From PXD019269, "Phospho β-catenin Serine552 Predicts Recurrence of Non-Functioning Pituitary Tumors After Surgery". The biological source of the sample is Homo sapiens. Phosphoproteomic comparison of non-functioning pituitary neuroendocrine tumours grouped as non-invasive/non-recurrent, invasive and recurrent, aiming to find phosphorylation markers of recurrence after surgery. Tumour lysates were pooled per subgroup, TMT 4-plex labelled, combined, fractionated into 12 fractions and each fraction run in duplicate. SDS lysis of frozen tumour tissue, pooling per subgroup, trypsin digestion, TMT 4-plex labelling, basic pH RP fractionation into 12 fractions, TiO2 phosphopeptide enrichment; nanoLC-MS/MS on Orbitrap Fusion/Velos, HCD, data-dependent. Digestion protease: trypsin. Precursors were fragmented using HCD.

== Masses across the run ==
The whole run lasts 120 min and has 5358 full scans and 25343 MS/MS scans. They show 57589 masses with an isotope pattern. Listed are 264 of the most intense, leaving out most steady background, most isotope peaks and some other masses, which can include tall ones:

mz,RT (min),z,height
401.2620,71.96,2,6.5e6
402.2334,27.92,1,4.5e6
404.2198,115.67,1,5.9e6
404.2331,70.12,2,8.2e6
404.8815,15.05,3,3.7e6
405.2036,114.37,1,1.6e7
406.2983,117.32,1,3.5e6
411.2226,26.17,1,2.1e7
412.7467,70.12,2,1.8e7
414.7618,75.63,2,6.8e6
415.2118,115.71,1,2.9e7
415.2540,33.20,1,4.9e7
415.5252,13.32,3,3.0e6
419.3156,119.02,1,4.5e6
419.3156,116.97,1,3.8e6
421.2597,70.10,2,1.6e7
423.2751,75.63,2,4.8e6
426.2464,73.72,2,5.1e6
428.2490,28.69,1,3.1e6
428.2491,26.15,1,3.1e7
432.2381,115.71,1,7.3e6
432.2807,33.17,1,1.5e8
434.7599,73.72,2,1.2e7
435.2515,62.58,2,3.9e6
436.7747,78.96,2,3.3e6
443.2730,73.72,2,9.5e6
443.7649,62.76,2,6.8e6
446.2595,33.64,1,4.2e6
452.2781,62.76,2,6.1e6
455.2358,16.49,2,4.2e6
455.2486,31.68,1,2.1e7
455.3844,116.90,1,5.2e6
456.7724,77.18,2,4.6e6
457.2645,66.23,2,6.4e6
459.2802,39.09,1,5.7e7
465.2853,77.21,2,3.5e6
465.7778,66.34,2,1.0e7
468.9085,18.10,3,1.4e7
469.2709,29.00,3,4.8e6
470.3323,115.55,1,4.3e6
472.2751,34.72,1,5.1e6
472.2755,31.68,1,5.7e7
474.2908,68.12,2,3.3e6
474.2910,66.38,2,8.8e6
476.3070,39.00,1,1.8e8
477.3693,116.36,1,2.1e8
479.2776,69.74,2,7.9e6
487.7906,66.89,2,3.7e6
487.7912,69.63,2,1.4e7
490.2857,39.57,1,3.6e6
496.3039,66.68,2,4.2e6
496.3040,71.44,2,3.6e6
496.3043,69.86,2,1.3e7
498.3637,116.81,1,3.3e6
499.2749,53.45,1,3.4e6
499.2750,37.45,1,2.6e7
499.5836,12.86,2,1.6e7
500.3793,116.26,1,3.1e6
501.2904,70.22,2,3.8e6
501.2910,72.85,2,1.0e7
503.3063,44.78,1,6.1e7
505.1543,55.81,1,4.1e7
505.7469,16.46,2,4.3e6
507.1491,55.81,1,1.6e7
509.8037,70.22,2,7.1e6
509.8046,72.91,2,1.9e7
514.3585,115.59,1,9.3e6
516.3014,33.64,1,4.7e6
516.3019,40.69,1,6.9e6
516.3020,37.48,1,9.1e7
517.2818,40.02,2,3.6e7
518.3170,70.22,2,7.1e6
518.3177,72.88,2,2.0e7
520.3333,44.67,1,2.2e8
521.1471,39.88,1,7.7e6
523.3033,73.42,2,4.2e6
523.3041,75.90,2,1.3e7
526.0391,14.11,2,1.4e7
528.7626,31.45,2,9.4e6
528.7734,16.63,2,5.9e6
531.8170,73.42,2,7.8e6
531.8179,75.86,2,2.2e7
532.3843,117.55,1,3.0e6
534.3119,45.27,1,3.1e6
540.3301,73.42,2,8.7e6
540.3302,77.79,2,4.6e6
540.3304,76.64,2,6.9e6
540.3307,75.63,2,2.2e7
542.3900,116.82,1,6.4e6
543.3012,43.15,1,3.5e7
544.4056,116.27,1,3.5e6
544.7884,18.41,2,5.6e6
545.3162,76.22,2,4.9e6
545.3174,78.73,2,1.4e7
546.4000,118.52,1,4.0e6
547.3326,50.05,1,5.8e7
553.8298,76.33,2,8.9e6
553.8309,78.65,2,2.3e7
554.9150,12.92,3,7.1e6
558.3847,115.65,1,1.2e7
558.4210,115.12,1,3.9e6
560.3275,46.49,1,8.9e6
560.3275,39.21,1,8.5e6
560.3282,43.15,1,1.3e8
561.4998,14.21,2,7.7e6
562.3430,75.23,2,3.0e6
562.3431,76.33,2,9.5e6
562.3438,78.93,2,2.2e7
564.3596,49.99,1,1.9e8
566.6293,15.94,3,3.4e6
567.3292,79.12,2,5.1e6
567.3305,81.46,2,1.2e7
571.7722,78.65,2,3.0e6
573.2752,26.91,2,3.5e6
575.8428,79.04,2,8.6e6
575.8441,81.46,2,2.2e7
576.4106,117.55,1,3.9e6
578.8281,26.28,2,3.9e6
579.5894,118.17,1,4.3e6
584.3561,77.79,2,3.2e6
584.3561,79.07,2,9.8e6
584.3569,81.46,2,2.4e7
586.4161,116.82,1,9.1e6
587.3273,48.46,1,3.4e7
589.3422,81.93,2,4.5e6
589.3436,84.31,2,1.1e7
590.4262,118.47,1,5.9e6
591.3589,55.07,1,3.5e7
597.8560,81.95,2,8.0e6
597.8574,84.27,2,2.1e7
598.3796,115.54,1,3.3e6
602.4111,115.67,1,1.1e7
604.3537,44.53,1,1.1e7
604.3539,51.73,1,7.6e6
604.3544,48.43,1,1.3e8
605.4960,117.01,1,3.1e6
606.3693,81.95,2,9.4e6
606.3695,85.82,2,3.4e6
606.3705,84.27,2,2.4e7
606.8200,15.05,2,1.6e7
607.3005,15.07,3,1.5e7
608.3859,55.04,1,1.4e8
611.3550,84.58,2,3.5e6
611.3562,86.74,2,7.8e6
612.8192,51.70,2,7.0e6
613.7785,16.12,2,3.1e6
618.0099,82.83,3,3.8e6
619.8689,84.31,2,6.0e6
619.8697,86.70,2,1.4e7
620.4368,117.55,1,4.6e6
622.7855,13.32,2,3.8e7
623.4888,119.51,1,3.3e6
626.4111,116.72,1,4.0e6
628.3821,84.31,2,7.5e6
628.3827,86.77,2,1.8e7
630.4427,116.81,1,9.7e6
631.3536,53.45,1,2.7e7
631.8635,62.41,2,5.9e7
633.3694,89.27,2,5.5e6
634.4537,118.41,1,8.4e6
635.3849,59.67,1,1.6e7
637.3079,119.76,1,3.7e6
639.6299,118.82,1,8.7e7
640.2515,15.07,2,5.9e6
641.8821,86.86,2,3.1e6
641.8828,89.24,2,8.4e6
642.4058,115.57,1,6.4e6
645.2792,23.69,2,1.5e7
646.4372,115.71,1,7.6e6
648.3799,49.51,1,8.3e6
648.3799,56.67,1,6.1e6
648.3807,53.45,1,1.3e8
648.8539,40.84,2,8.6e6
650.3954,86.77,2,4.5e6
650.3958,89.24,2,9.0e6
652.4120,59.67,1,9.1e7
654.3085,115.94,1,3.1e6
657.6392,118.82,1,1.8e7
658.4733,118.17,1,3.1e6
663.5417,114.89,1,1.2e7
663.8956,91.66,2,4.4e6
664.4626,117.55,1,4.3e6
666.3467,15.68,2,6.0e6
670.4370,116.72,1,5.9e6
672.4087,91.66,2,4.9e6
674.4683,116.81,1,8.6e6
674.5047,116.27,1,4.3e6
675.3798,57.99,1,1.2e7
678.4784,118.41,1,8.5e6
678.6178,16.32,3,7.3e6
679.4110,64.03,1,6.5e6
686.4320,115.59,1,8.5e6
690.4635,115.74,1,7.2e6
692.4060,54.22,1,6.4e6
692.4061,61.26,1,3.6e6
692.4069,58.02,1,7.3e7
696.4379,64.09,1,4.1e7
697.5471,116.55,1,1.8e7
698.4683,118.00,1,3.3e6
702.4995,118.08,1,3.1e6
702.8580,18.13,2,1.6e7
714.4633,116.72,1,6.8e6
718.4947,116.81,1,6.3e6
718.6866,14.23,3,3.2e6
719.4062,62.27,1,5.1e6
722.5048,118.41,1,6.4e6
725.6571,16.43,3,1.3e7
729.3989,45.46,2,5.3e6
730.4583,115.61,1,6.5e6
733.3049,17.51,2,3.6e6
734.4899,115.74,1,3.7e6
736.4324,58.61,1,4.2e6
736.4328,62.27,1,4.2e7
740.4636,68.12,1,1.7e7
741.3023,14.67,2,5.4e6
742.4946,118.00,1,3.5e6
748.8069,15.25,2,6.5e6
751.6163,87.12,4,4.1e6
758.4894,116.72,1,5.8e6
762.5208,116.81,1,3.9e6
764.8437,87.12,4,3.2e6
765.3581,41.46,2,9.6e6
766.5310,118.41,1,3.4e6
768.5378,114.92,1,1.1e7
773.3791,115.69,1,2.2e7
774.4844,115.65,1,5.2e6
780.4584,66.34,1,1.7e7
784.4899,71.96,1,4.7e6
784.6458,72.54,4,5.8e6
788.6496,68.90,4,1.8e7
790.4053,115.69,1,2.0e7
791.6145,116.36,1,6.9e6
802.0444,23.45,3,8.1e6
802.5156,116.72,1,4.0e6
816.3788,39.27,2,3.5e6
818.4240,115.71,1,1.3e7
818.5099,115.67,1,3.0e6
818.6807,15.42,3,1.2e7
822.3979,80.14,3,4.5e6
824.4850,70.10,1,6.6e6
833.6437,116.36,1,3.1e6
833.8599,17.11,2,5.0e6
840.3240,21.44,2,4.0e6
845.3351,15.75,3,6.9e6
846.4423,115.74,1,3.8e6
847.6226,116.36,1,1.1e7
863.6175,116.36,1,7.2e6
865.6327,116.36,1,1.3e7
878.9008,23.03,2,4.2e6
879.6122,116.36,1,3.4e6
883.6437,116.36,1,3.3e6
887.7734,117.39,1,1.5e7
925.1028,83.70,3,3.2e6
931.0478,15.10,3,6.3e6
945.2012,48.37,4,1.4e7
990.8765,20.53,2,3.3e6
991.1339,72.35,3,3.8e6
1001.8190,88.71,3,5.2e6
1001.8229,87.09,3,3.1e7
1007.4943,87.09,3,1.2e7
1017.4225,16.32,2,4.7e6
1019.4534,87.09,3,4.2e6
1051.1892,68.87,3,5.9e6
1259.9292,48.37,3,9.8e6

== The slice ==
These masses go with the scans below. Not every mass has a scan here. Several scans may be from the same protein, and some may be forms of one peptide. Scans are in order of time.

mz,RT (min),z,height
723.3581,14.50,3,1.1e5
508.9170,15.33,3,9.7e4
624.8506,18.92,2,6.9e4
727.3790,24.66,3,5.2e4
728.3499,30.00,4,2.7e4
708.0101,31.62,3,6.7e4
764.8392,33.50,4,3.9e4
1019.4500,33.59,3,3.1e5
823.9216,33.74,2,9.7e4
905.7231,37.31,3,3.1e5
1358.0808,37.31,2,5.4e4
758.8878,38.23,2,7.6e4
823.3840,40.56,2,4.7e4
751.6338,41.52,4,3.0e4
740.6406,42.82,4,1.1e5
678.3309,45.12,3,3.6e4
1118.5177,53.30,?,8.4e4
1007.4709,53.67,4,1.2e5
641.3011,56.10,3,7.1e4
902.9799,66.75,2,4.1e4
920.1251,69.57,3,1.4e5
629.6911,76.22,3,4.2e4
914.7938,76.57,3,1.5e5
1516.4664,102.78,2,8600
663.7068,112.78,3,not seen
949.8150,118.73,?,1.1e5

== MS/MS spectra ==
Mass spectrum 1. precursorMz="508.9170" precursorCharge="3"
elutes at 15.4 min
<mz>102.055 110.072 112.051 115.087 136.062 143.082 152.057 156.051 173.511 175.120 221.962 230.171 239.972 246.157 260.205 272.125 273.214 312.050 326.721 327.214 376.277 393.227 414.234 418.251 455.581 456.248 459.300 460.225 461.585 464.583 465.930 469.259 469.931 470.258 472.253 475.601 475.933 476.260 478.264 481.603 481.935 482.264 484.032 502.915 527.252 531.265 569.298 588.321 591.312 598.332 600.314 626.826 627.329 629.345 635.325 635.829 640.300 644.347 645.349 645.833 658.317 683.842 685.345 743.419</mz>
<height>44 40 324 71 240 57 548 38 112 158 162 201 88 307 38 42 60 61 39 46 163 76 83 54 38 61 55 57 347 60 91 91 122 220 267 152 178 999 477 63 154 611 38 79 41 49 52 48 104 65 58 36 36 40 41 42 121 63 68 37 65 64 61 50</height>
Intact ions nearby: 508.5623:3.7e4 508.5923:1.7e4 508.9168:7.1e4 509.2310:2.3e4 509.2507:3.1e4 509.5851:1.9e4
Fragment assignments: y1 = 175.120; y2 = 246.157; y4 = 472.253; b2 = 418.251; b5 = 629.345; b6++ = 393.227; b8++ = 527.252; b10++ = 640.300; b8-H3PO4++ = 478.264; b10-H3PO4++ = 591.312; b11-H3PO4++ = 626.826; prec-H3PO4+++ = 476.260; prec-H2O+++ = 502.915; Imm-E = 102.055; intact tag = 230.171; b11-H3PO4++ iso1 = 627.329
Call: (tmt)-TSPGGRTS(ph)PEAR
Confidence in the match: highly likely, 95%
Could also be: (tmt)-TSPGGRT(ph)SPEAR, less likely, 5%
The peaks do not settle the modification site.
From: Protein bicaudal D homolog 2 (BICD2, Q8TD16)

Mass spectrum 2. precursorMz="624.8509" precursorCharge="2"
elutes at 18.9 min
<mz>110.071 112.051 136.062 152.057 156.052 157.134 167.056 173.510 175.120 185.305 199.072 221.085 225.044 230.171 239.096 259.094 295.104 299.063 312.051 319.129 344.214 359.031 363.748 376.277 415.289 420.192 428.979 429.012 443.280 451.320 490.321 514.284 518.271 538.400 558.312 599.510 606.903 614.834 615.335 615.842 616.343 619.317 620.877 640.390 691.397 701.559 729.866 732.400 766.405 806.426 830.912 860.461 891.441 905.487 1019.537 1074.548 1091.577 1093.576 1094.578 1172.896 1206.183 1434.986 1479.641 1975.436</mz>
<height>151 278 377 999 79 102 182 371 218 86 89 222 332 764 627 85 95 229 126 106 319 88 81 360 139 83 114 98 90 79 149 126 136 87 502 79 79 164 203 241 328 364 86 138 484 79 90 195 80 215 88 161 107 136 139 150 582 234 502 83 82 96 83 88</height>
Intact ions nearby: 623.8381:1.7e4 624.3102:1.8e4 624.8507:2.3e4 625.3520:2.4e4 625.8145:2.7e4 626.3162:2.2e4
Fragment assignments: y1 = 376.277; y2 = 490.321; y4 = 691.397; y5 = 806.426; y6 = 905.487; b1 = 344.214; b2 = 443.280; b3 = 558.312; a2 = 415.289; prec-NH3++ = 616.343; intact tag = 230.171
Call: (tmt)-NVDSNNK(tmt)
Confidence in the match: highly likely, 90%
Could also be: -
From: DNA-dependent protein kinase catalytic subunit (PRKDC, P78527)

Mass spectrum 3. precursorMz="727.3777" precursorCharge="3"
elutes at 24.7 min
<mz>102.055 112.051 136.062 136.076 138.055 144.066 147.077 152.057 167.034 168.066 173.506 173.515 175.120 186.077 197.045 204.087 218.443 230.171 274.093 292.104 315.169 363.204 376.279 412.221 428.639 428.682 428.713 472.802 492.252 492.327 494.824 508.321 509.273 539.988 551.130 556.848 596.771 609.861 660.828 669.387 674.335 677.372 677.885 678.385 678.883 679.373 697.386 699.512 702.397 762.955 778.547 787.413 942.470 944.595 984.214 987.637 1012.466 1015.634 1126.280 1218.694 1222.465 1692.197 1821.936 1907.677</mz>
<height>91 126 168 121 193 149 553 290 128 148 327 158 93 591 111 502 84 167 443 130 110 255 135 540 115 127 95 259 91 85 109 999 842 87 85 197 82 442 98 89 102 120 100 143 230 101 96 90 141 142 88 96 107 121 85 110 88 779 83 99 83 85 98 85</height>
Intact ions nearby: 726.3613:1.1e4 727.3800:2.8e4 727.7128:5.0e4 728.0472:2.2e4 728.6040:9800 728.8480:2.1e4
Fragment assignments: none made
Call: unassigned

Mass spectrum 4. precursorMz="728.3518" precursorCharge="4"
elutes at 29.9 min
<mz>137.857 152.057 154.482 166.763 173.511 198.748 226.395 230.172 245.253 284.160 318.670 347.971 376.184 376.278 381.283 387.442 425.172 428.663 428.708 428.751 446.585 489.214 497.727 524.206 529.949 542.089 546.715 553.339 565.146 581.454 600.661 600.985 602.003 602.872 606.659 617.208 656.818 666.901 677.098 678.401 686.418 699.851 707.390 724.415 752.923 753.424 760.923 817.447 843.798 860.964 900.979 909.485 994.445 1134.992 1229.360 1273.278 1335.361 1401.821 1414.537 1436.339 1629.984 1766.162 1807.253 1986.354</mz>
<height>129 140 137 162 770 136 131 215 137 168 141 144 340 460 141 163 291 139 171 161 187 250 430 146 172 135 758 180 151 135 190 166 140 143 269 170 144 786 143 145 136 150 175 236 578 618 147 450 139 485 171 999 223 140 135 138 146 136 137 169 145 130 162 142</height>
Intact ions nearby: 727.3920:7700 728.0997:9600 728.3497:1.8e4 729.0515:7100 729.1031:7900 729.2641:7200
Fragment assignments: y1 = 376.278; y5++ = 553.339; y6++ = 602.872; y8++ = 666.901; y9++ = 724.415; y10++ = 752.923; y11++ = 817.447; y12++ = 860.964; y13++ = 909.485; y13+++ = 606.659; b3++ = 284.160; b5++ = 425.172; b7++ = 546.715; y13-NH3++ = 900.979; b4-H3PO4++ = 318.670; b5-H3PO4++ = 376.184; b7-H3PO4 = 994.445; b7-H3PO4++ = 497.727; intact tag = 230.172; y10++ iso1 = 753.424
Call: (tmt)-EAHS(ph)DENPSEGDGAVNK(tmt)EEK(tmt) as its M+1 isotope
Confidence in the match: almost certain, 99%
Could also be: -
From: Rho guanine nucleotide exchange factor 12 (ARHGEF12, Q9NZN5)

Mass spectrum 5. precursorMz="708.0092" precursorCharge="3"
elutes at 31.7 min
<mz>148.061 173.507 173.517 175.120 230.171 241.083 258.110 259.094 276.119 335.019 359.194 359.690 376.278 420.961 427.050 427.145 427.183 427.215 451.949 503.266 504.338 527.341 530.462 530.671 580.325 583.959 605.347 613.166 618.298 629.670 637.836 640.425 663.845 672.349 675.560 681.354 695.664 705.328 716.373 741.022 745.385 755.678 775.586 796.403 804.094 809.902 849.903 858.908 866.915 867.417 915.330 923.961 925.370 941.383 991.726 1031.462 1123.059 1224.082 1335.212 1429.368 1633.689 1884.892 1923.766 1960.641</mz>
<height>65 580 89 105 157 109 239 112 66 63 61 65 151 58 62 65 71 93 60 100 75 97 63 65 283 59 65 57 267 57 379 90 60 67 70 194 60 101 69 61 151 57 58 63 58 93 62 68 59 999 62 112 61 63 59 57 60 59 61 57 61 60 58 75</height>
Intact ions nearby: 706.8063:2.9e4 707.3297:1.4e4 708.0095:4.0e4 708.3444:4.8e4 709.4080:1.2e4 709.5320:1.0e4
Fragment assignments: y1 = 148.061; y2 = 276.119; b3 = 503.266; b4 = 618.298; b5 = 705.328; b7++ = 580.325; b8++ = 637.836; b9++ = 681.354; b10++ = 745.385; b11++ = 809.902; b12++ = 867.417; b13++ = 923.961; y2-H2O = 258.110; y2-NH3 = 259.094; b9-H2O++ = 672.349; b12-NH3++ = 858.908; intact tag = 230.171
Call: (tmt)-GTDDSPK(tmt)DSQEDLQE
Confidence in the match: almost certain, 99%
Could also be: -
From: Transcription elongation factor A protein-like 3 (TCEAL3, Q969E4) (or a close relative)

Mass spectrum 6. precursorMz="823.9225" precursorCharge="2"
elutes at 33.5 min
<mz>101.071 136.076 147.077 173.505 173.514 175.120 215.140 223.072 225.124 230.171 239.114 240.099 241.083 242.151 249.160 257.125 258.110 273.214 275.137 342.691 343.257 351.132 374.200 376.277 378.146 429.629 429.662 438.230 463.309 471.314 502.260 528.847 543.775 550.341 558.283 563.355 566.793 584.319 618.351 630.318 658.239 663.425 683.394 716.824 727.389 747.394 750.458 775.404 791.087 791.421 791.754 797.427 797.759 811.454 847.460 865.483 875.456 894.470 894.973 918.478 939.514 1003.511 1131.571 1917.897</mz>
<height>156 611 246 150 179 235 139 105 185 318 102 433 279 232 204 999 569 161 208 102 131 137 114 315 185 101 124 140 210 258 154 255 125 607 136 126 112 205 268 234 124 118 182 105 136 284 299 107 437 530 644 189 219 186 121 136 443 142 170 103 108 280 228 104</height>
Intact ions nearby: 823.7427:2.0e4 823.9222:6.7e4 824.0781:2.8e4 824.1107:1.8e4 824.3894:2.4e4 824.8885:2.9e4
Fragment assignments: y1 = 147.077; y2 = 275.137; b1 = 343.257; b2 = 471.314; b3 = 618.351; b4 = 747.394; b5 = 875.456; b6 = 1003.511; b7 = 1131.571; y2-H2O = 257.125; y2-NH3 = 258.110; b4-CH4SO = 683.394; b5-CH4SO = 811.454; b6-CH4SO = 939.514; a5 = 847.460; Imm-Q = 101.071; intact tag = 230.171
Call: (tmt)-LQM(ox)EQQQQLQQ
Confidence in the match: almost certain, 99%
Could also be: -
From: Mitochondrial import receptor subunit TOM22 homolog (TOMM22, Q9NS69)

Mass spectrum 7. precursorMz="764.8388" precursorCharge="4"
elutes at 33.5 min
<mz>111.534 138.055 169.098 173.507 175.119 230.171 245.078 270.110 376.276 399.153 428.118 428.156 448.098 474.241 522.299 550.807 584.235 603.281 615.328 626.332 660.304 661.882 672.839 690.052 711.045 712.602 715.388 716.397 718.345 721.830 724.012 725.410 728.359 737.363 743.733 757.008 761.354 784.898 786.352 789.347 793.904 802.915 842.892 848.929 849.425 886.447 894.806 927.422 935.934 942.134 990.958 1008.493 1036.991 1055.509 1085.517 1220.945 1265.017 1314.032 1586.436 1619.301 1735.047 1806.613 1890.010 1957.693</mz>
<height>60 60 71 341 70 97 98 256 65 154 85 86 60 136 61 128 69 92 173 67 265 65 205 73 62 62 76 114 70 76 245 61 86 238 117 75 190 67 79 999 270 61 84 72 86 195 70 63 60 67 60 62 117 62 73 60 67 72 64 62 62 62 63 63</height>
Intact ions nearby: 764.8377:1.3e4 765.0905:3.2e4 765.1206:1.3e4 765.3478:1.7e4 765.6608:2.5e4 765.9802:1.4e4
Fragment assignments: y1 = 175.119; y10++ = 721.830; y11++ = 786.352; y12++ = 842.892; b2 = 474.241; b3 = 603.281; b4 = 660.304; b5 = 789.347; y7-H3PO4++ = 522.299; y8-H3PO4++ = 550.807; y9-H3PO4++ = 615.328; y10-H3PO4++ = 672.839; y11-H3PO4++ = 737.363; y12-H3PO4++ = 793.904; y14-H3PO4++ = 886.447; y15-H2O++ = 990.958; y17-H3PO4++ = 1036.991; y18-H3PO4++ = 1085.517; a5 = 761.354; int DE = 245.078; int PGD = 270.110; int EPGD = 399.153; int PGDEGQ = 584.235; intact tag = 230.171
Call: (tmt)-EDEGEPGDEGQLEDEGS(ph)QEK(tmt)QGR
Confidence in the match: almost certain, 99%
Could also be: -
From: Transcription elongation factor A protein-like 3 (TCEAL3, Q969E4)

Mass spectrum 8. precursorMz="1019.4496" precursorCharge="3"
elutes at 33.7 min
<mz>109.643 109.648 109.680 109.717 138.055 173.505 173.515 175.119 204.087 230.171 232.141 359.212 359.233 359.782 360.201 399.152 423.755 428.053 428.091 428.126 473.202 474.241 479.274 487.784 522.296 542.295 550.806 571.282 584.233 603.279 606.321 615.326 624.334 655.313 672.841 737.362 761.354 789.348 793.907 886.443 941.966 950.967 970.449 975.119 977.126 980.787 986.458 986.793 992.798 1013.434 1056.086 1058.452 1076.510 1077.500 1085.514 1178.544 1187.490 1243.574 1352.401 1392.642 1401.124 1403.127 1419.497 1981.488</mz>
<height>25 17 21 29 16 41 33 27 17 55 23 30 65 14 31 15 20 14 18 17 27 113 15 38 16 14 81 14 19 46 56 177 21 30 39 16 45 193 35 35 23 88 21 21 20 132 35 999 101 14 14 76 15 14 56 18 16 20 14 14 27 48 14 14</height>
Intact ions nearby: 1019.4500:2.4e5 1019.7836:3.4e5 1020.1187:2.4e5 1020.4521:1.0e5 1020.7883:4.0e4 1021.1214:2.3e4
The same neutral mass as scan 7, in a different charge state and at about the same time. Shared peaks include that scan's b2, b3, b5 and y1.
Fragment assignments: y1 = 175.119; y2 = 232.141; y3 = 360.201; y4++ = 359.233; y5++ = 423.755; y6++ = 487.784; y7++ = 571.282; b1 = 359.212; b2 = 474.241; b3 = 603.279; b5 = 789.348; b8 = 1058.452; b9 = 1187.490; y6-NH3++ = 479.274; y7-H3PO4++ = 522.296; y8-H3PO4++ = 550.806; y9-H3PO4++ = 615.326; y9-H2O++ = 655.313; y10-H3PO4++ = 672.841; y11-H3PO4++ = 737.362; y12-H3PO4++ = 793.907; y14-H3PO4++ = 886.443; y15-H3PO4++ = 950.967; y18-H3PO4++ = 1085.514; y20-H3PO4++ = 1178.544; b22-H3PO4++ = 1392.642; a5 = 761.354; prec-H3PO4+++ = 986.793; int EPGD = 399.152; int PGDEGQ = 584.233; intact tag = 230.171
Call: (tmt)-EDEGEPGDEGQLEDEGS(ph)QEK(tmt)QGR
Confidence in the match: almost certain, 99%
Could also be: -
From: Transcription elongation factor A protein-like 3 (TCEAL3, Q969E4)

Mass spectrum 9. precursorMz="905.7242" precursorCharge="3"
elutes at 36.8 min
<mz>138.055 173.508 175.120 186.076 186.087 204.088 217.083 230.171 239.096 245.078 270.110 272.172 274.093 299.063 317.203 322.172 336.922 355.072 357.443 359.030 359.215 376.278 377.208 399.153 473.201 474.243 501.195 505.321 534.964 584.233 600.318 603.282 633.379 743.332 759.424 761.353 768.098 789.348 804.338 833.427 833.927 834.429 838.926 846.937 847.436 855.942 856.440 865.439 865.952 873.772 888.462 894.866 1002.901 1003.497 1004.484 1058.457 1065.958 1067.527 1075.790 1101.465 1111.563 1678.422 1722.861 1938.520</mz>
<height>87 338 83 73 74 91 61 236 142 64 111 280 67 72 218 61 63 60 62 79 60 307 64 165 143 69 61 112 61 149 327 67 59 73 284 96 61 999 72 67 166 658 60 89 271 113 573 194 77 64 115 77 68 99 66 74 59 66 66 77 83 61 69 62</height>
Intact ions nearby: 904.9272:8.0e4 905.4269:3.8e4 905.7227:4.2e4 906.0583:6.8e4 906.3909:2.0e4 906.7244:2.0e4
Relative to scan 7, this peptide measures about 341.18 Da lighter. Recurring here: scan 7's b2, b3 and b5.
Fragment assignments: y1 = 376.278; y2 = 505.321; y3 = 633.379; y7 = 1101.465; b1 = 359.215; b2 = 474.243; b3 = 603.282; b5 = 789.348; b8 = 1058.457; y5-H3PO4 = 759.424; y6-H3PO4 = 888.462; y7-H3PO4 = 1003.497; a5 = 761.353; int PGD = 270.110; int EPGD = 399.153; int PGDEGQ = 584.233; intact tag = 230.171
Call: (tmt)-EDEGEPGDEGQLEDEGS(ph)QEK(tmt)
Confidence in the match: almost certain, 99%
Could also be: -
From: Transcription elongation factor A protein-like 3 (TCEAL3, Q969E4)

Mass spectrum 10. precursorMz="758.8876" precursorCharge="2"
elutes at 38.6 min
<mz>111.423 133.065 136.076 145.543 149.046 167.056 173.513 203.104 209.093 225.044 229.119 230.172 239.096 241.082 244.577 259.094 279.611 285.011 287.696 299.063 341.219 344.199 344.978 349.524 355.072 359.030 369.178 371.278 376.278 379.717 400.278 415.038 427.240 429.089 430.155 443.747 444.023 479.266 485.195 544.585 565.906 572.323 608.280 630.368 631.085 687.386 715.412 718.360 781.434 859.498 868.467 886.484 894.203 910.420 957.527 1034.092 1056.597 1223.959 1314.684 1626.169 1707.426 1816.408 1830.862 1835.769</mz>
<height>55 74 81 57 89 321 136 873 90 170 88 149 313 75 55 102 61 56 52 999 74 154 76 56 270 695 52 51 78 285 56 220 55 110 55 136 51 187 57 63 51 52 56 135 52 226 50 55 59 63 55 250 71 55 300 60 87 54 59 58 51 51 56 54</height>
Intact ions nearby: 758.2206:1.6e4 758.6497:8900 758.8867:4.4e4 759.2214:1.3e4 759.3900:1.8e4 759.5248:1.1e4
Fragment assignments: y2 = 203.104; b2 = 400.278; b4 = 630.368; b5 = 687.386; b7 = 886.484; b8 = 957.527; b9 = 1056.597; b11 = 1314.684; b7-H2O = 868.467; intact tag = 230.172
Call: (tmt)-AVTEGAQAVEEPS
Confidence in the match: almost certain, 99%
Could also be: -
From: NADH-ubiquinone oxidoreductase 75 kDa subunit, mitochondrial (NDUFS1, P28331)

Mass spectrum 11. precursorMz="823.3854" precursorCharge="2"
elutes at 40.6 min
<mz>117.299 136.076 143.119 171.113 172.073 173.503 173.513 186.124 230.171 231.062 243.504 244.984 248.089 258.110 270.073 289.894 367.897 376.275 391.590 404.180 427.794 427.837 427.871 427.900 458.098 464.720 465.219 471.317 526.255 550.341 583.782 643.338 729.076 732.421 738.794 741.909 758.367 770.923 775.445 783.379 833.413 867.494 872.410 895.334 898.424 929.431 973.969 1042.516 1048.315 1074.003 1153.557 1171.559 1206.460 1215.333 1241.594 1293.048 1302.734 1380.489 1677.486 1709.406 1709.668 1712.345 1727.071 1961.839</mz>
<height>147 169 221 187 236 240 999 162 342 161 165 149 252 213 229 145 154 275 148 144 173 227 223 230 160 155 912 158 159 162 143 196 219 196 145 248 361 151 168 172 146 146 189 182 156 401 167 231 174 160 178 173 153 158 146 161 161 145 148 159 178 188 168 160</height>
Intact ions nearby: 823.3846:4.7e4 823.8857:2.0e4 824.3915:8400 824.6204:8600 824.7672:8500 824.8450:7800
Fragment assignments: y2 = 248.089; b6 = 643.338; b7 = 758.367; b8 = 872.410; b9 = 929.431; b10 = 1042.516; b11 = 1171.559; y2-NH3 = 231.062; b11-H2O = 1153.557; intact tag = 230.171
Call: (tmt)-GGGGGQDNGLEGLGND
Confidence in the match: highly likely, 90%
Could also be: -
From: U1 small nuclear ribonucleoprotein 70 kDa (SNRNP70, P08621)

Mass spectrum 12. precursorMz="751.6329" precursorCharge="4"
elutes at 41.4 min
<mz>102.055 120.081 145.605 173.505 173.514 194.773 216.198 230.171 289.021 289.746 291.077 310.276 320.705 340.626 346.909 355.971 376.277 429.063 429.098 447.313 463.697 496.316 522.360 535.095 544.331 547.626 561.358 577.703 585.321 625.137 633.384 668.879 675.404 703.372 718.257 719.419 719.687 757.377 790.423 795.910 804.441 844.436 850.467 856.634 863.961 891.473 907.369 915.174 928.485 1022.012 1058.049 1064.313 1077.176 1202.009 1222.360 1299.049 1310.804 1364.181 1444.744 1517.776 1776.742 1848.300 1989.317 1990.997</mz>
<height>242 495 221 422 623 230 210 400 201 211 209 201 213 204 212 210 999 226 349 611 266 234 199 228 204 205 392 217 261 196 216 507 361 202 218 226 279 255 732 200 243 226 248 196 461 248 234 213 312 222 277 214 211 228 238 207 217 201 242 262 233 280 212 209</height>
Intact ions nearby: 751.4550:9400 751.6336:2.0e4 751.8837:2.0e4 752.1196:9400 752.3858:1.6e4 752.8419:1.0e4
Fragment assignments: y1 = 376.277; y2 = 447.313; y3 = 561.358; y4 = 675.404; y5 = 804.441; y6 = 891.473; b4++ = 496.316; b7++ = 668.879; b10++ = 790.423; b11++ = 863.961; b12++ = 928.485; y3-NH3 = 544.331; Imm-E = 102.055; Imm-F = 120.081; intact tag = 230.171
Call: (tmt)-KFEK(tmt)TEDGGEFEEGASENNAK(tmt)
Confidence in the match: more likely than not, 70%
Could also be: K(tmt)FEK(tmt)TEDGGEFEEGASENNAK(tmt), less likely, 25%
The peaks do not settle the modification site.
From: 17S U2 SnRNP complex component HTATSF1 (HTATSF1, O43719)

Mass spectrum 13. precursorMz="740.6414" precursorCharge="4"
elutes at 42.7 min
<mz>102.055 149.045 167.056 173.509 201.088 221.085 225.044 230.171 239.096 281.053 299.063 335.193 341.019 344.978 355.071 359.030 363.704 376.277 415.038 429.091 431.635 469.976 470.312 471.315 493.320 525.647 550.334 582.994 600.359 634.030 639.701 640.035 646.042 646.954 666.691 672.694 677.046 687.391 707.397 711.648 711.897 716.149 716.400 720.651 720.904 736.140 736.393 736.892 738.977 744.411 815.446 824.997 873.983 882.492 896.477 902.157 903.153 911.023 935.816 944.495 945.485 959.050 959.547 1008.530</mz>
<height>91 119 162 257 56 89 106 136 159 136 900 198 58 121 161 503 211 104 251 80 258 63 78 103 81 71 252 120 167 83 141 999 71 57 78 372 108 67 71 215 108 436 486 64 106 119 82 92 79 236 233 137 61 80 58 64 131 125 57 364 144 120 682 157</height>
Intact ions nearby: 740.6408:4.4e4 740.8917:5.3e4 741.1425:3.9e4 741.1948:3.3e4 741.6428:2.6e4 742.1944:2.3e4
Fragment assignments: y1 = 376.277; y5++ = 646.954; y5+++ = 431.635; y6+++ = 469.976; y7+++ = 525.647; y9++ = 873.983; y9+++ = 582.994; y12++ = 1008.530; y12+++ = 672.694; b3 = 471.315; b4 = 600.359; b5 = 687.391; b6 = 744.411; b7 = 815.446; b8 = 944.495; y7-H3PO4++ = 738.977; y9-H3PO4++ = 824.997; y11-H3PO4++ = 911.023; y12-H3PO4++ = 959.547; prec-H3PO4++++ = 716.149; prec-H2O++++ = 736.140; prec-NH3++++ = 736.393; Imm-E = 102.055; intact tag = 230.171; y6+++ iso1 = 470.312; prec-H3PO4++++ iso1 = 716.400
Call: (tmt)-AGLESGAEPGDGDS(ph)DTTK(tmt)K(tmt)K(tmt)
Confidence in the match: highly likely, 90%
Could also be: (tmt)-AGLESGAEPGDGDSDT(ph)TK(tmt)K(tmt)K(tmt), less likely, 5%
The peaks do not settle the modification site.
From: H/ACA ribonucleoprotein complex subunit DKC1 (DKC1, O60832)

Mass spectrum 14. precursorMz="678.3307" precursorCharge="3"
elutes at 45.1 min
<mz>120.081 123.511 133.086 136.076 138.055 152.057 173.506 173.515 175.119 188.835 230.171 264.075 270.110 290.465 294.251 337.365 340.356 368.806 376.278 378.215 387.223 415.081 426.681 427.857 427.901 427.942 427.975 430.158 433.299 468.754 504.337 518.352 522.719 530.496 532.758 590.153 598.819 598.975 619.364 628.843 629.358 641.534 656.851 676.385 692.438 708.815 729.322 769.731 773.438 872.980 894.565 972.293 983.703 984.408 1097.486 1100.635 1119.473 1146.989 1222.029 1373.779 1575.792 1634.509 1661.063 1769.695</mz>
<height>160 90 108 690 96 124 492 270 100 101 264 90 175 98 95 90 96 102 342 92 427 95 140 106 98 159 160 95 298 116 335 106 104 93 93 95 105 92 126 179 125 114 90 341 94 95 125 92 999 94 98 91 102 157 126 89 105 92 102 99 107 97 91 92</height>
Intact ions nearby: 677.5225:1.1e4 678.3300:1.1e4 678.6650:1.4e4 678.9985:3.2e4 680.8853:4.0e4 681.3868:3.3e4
Fragment assignments: y1 = 376.278; y2 = 433.299; y3 = 504.337; y4 = 619.364; y5 = 676.385; y6 = 773.438; y6++ = 387.223; y7++ = 468.754; y6-H2O++ = 378.215; int PGD = 270.110; Imm-Y = 136.076; intact tag = 230.171
Call: (tmt)-SASDVT(ph)NIYPGDAGK(tmt)
Confidence in the match: about even, 45%
Could also be: (tmt)-SAS(ph)DVTNIYPGDAGK(tmt), less likely, 35%; (tmt)-S(ph)ASDVTNIYPGDAGK(tmt), less likely, 5%; (tmt)-SASDVTNIY(ph)PGDAGK(tmt), less likely, 5%
The peaks do not settle the modification site.
From: Rab3 GTPase-activating protein catalytic subunit (RAB3GAP1, Q15042)

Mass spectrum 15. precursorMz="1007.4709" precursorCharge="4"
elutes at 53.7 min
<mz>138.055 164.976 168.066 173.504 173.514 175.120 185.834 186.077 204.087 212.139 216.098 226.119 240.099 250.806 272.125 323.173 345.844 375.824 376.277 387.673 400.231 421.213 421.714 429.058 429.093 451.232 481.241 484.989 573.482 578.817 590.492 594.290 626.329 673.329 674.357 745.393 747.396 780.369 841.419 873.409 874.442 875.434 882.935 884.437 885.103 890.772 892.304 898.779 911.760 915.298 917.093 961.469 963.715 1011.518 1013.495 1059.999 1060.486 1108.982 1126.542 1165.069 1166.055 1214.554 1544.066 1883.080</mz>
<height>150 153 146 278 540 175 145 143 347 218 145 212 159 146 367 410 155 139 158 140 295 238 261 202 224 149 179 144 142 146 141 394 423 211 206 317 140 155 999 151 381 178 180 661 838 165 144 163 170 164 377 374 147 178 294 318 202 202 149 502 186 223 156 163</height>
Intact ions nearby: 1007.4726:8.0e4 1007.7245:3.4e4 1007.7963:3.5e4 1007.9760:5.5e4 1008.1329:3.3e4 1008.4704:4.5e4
Fragment assignments: y1 = 175.120; y6 = 673.329; y8 = 841.419; y8++ = 421.213; y10 = 1011.518; y11 = 1126.542; b4 = 674.357; b5 = 745.393; b6 = 874.442; b7 = 961.469; y8++ iso1 = 421.714
Call: (tmt)-VSEEAESQQQWDT(ph)SK(tmt)GEQVSQN(deam)GLPAEQGSPR as its M+1 isotope
Confidence in the match: more likely than not, 80%
Could also be: -
From: Spectrin beta chain, non-erythrocytic 1 (SPTBN1, Q01082), if the peptide is right

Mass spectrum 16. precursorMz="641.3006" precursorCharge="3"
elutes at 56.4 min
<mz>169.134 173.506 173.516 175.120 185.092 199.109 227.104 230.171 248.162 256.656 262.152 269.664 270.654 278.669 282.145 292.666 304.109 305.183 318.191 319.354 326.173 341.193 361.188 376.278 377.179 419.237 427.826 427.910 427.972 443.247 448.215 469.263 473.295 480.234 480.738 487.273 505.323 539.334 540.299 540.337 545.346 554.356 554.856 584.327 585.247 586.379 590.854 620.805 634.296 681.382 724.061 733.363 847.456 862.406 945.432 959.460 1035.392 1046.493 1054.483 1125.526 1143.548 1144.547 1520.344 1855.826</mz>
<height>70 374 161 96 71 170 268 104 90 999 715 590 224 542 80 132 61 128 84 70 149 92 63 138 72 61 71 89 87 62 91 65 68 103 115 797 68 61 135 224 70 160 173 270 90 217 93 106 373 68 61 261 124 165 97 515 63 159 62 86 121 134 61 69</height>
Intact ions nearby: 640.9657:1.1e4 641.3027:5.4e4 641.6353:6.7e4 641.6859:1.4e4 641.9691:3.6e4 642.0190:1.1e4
Fragment assignments: y1 = 175.120; y2 = 262.152; y3 = 377.179; y4 = 448.215; y5 = 634.296; y6 = 733.363; y7 = 862.406; y8 = 959.460; y8++ = 480.234; y9 = 1046.493; y10 = 1143.548; y11++ = 620.805; b3 = 585.247; y10-H2O = 1125.526; b3-H3PO4 = 487.273; b4-H3PO4 = 584.327; b5-H3PO4 = 681.382; b7-H2O = 945.432; int PPS = 282.145; int PEV = 326.173; intact tag = 230.171; y8++ iso1 = 480.738; y10 iso1 = 1144.547
Call: (tmt)-STS(ph)PPPSPEVWADSR
Confidence in the match: more likely than not, 65%
Could also be: (tmt)-ST(ph)SPPPSPEVWADSR, less likely, 20%; (tmt)-S(ph)TSPPPSPEVWADSR, less likely, 15%
The peaks do not settle the modification site.
From: Dematin (DMTN, Q08495)

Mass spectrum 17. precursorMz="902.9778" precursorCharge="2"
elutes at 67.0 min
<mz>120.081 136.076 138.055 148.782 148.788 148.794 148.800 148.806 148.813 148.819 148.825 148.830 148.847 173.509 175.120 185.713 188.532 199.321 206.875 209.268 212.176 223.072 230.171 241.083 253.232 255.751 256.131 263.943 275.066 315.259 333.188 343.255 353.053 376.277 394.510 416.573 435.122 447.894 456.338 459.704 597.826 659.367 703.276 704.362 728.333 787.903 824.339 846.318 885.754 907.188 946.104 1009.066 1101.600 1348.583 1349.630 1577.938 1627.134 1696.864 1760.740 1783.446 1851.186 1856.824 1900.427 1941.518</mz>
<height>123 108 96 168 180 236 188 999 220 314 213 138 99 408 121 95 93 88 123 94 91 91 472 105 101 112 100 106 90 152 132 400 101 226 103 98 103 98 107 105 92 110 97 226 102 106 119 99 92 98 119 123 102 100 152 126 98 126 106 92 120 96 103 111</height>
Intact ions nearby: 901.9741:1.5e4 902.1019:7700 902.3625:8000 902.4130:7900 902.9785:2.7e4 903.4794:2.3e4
Fragment assignments: y1 = 175.120; y3 = 333.188; y6 = 704.362; y13 = 1349.630; b1 = 343.255; b2 = 456.338; b9 = 1101.600; a1 = 315.259; intact tag = 230.171
Call: (tmt)-ILGADTSVDLEETGR
Confidence in the match: more likely than not, 70%
Could also be: -
From: ATP synthase F(1) complex subunit alpha, mitochondrial (ATP5F1A, P25705), if the peptide is right

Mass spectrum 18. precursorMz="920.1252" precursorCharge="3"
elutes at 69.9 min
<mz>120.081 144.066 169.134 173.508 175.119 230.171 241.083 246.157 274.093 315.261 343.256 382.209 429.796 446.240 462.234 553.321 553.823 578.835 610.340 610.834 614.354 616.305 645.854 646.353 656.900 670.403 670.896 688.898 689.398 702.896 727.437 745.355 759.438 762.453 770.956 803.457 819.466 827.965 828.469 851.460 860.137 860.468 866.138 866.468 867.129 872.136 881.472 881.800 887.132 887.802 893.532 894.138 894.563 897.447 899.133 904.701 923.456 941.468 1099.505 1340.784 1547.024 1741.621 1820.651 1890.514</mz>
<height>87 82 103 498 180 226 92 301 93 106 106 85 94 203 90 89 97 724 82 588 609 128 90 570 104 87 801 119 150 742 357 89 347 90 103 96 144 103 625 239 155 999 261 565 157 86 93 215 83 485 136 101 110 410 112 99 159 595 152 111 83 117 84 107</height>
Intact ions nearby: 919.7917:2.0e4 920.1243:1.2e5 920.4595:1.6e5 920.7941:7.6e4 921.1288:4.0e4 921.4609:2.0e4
Fragment assignments: y1 = 175.119; y2 = 246.157; y4 = 446.240; b1 = 343.256; b5++ = 553.321; b6++ = 610.834; b7++ = 646.353; b8++ = 702.896; b9++ = 759.438; b11++ = 860.468; y6-H3PO4 = 616.305; y7-H3PO4 = 745.355; y9-H3PO4 = 941.468; b8-CH4SO = 1340.784; b11-H2O++ = 851.460; a1 = 315.261; intact tag = 230.171; b5++ iso1 = 553.823
Call: (tmt)-IK(tmt)M(ox)EEDALLSDPVETS(ph)AEAR
Confidence in the match: more likely than not, 80%
Could also be: (tmt)-IK(tmt)M(ox)EEDALLSDPVET(ph)SAEAR, less likely, 20%
The peaks do not settle the modification site.
From: Rho GTPase-activating protein 36 (ARHGAP36, Q6ZRI8)

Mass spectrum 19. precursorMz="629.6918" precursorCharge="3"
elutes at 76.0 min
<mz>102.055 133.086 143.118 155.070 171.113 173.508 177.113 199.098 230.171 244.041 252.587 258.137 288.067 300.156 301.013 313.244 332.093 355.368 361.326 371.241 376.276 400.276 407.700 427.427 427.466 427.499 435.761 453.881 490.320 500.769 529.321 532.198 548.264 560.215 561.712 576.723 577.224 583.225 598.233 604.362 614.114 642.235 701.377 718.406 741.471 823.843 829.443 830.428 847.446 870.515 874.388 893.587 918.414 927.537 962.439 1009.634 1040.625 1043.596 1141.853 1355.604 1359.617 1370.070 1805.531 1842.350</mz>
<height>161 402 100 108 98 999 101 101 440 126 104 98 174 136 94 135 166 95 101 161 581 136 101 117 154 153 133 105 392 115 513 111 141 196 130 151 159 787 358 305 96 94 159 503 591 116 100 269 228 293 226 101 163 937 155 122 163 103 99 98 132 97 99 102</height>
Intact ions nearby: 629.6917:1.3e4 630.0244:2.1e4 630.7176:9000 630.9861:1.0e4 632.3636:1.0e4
Fragment assignments: y1 = 376.276; y2 = 490.320; y3 = 604.362; y4 = 718.406; y5 = 847.446; b2 = 400.276; b3 = 529.321; b5 = 741.471; b6 = 870.515; b7 = 927.537; b8 = 1040.625; y4-NH3 = 701.377; y5-H2O = 829.443; y5-NH3 = 830.428; y7-NH3++ = 500.769; int IEG = 300.156; Imm-E = 102.055; intact tag = 230.171
Call: (tmt)-GIEVIEGLENNNK(tmt)
Confidence in the match: almost certain, 99%
Could also be: -
From: Protein phosphatase 1 regulatory subunit 7 (PPP1R7, Q15435)

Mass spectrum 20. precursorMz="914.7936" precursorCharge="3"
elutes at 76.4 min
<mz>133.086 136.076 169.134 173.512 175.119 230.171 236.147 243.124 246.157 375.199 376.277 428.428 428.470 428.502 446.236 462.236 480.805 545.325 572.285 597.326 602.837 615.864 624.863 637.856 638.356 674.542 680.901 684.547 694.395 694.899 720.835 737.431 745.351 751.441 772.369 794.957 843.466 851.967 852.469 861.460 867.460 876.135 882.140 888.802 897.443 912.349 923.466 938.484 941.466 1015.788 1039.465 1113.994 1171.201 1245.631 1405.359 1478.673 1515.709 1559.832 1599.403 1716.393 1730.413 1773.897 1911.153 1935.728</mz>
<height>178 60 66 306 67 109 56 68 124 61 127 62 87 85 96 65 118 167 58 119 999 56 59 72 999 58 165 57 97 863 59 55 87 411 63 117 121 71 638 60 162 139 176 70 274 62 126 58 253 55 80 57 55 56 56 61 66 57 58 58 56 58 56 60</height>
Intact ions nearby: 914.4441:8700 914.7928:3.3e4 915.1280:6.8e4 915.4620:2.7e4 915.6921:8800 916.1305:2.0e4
Fragment assignments: y1 = 175.119; y2 = 246.157; y3 = 375.199; y4 = 446.236; b4++ = 480.805; b5++ = 545.325; b6++ = 602.837; b7++ = 638.356; b8++ = 694.899; b9++ = 751.441; b10++ = 794.957; b11++ = 852.469; y7-H3PO4 = 745.351; y9-H3PO4 = 941.466; b11-H2O++ = 843.466; prec-H3PO4+++ = 882.140; intact tag = 230.171
Call: (tmt)-IK(tmt)MEEDALLSDPVETS(ph)AEAR
Confidence in the match: more likely than not, 70%
Could also be: (tmt)-IK(tmt)MEEDALLSDPVET(ph)SAEAR, less likely, 25%
The peaks do not settle the modification site.
From: Rho GTPase-activating protein 36 (ARHGAP36, Q6ZRI8)

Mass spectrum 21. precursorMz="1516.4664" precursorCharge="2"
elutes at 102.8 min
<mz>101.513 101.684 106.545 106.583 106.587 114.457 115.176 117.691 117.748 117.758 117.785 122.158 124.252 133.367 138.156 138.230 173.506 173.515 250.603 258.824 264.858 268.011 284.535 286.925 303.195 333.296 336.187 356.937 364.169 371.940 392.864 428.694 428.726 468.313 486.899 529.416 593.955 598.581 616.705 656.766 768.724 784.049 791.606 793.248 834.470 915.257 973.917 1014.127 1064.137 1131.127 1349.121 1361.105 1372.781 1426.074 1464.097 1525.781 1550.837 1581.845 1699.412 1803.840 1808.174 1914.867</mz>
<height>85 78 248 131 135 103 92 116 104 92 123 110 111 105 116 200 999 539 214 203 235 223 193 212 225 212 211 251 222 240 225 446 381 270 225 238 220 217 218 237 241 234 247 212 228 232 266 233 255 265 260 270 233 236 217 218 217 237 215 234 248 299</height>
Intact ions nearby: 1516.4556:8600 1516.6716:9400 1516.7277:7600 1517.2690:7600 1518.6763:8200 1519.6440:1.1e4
Fragment assignments: none made
Call: no reliable match

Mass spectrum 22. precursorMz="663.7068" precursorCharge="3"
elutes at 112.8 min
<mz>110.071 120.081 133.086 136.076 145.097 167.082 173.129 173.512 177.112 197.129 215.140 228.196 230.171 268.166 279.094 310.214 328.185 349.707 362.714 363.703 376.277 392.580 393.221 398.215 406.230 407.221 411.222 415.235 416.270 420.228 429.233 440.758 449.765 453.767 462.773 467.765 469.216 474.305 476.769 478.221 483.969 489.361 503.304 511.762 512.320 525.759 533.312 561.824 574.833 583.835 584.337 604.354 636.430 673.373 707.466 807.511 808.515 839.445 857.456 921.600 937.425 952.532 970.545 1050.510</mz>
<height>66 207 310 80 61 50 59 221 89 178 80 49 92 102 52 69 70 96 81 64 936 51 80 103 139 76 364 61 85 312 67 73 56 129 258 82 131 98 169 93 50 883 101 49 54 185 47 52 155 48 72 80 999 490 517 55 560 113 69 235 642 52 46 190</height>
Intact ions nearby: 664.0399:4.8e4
Fragment assignments: y1 = 376.277; y2 = 489.361; y3 = 636.430; y4 = 707.466; y5 = 808.515; y6 = 921.600; b2 = 416.270; b3 = 503.304; b4 = 604.354; b5-H3PO4 = 673.373; b7-H3PO4 = 857.456; b7-H2O = 937.425; b8-H3PO4 = 970.545; b8-H2O = 1050.510; int LT-H2O = 197.129; int LT = 215.140; Imm-F = 120.081; intact tag = 230.171
Call: (tmt)-SVSTS(ph)PSILTAFLK(tmt)
Confidence in the match: almost certain, 98%
Could also be: -
From: G protein-regulated inducer of neurite outgrowth 3 (GPRIN3, Q6ZVF9)

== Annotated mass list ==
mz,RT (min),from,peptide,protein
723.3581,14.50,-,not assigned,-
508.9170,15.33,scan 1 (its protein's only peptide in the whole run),(tmt)-TSPGGRTS(ph)PEAR (site uncertain),BICD2 (rests on one peptide)
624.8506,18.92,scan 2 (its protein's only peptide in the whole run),(tmt)-NVDSNNK(tmt),PRKDC (rests on one peptide)
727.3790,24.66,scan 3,not assigned,-
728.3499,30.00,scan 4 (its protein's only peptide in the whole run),(tmt)-EAHS(ph)DENPSEGDGAVNK(tmt)EEK(tmt) as its M+1 isotope,ARHGEF12 (rests on one peptide)
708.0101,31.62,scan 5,(tmt)-GTDDSPK(tmt)DSQEDLQE,TCEAL3 (or a close relative)
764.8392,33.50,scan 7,(tmt)-EDEGEPGDEGQLEDEGS(ph)QEK(tmt)QGR,TCEAL3
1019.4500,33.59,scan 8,(tmt)-EDEGEPGDEGQLEDEGS(ph)QEK(tmt)QGR,TCEAL3
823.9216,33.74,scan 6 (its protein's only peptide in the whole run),(tmt)-LQM(ox)EQQQQLQQ,TOMM22 (rests on one peptide)
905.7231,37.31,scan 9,(tmt)-EDEGEPGDEGQLEDEGS(ph)QEK(tmt),TCEAL3
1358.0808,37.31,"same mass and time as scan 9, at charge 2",(tmt)-EDEGEPGDEGQLEDEGS(ph)QEK(tmt),TCEAL3
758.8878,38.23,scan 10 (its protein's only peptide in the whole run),(tmt)-AVTEGAQAVEEPS,NDUFS1 (rests on one peptide)
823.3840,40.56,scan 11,(tmt)-GGGGGQDNGLEGLGND,SNRNP70
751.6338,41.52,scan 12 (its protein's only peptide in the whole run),(tmt)-KFEK(tmt)TEDGGEFEEGASENNAK(tmt) (site uncertain),HTATSF1 (rests on one peptide)
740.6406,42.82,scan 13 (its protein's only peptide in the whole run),(tmt)-AGLESGAEPGDGDS(ph)DTTK(tmt)K(tmt)K(tmt) (site uncertain),DKC1 (rests on one peptide)
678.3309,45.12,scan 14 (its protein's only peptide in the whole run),(tmt)-SASDVT(ph)NIYPGDAGK(tmt) (site uncertain),RAB3GAP1 (rests on one peptide)
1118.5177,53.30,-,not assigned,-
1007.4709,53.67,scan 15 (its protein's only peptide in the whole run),(tmt)-VSEEAESQQQWDT(ph)SK(tmt)GEQVSQN(deam)GLPAEQGSPR as its M+1 isotope (uncertain),"SPTBN1, if the peptide is right (rests on one peptide)"
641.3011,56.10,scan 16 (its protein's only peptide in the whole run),(tmt)-STS(ph)PPPSPEVWADSR (site uncertain),DMTN (rests on one peptide)
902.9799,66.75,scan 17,(tmt)-ILGADTSVDLEETGR (uncertain),"ATP5F1A, if the peptide is right"
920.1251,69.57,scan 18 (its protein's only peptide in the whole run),(tmt)-IK(tmt)M(ox)EEDALLSDPVETS(ph)AEAR (site uncertain),ARHGAP36 (rests on one peptide)
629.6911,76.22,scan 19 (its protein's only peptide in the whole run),(tmt)-GIEVIEGLENNNK(tmt),PPP1R7 (rests on one peptide)
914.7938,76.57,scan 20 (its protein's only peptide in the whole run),(tmt)-IK(tmt)MEEDALLSDPVETS(ph)AEAR (site uncertain),ARHGAP36 (rests on one peptide)
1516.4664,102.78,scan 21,not assigned,-
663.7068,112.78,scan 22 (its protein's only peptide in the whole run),(tmt)-SVSTS(ph)PSILTAFLK(tmt),GPRIN3 (rests on one peptide)
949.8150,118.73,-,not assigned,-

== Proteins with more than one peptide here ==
- Scans 5, 7, 8 and 9: 3 peptides of Transcription elongation factor A protein-like 3 (TCEAL3, Q969E4). These scans cover residues 49-71 and 117-131 of its 200 residues. 1 of the peptides could also come from a close relative.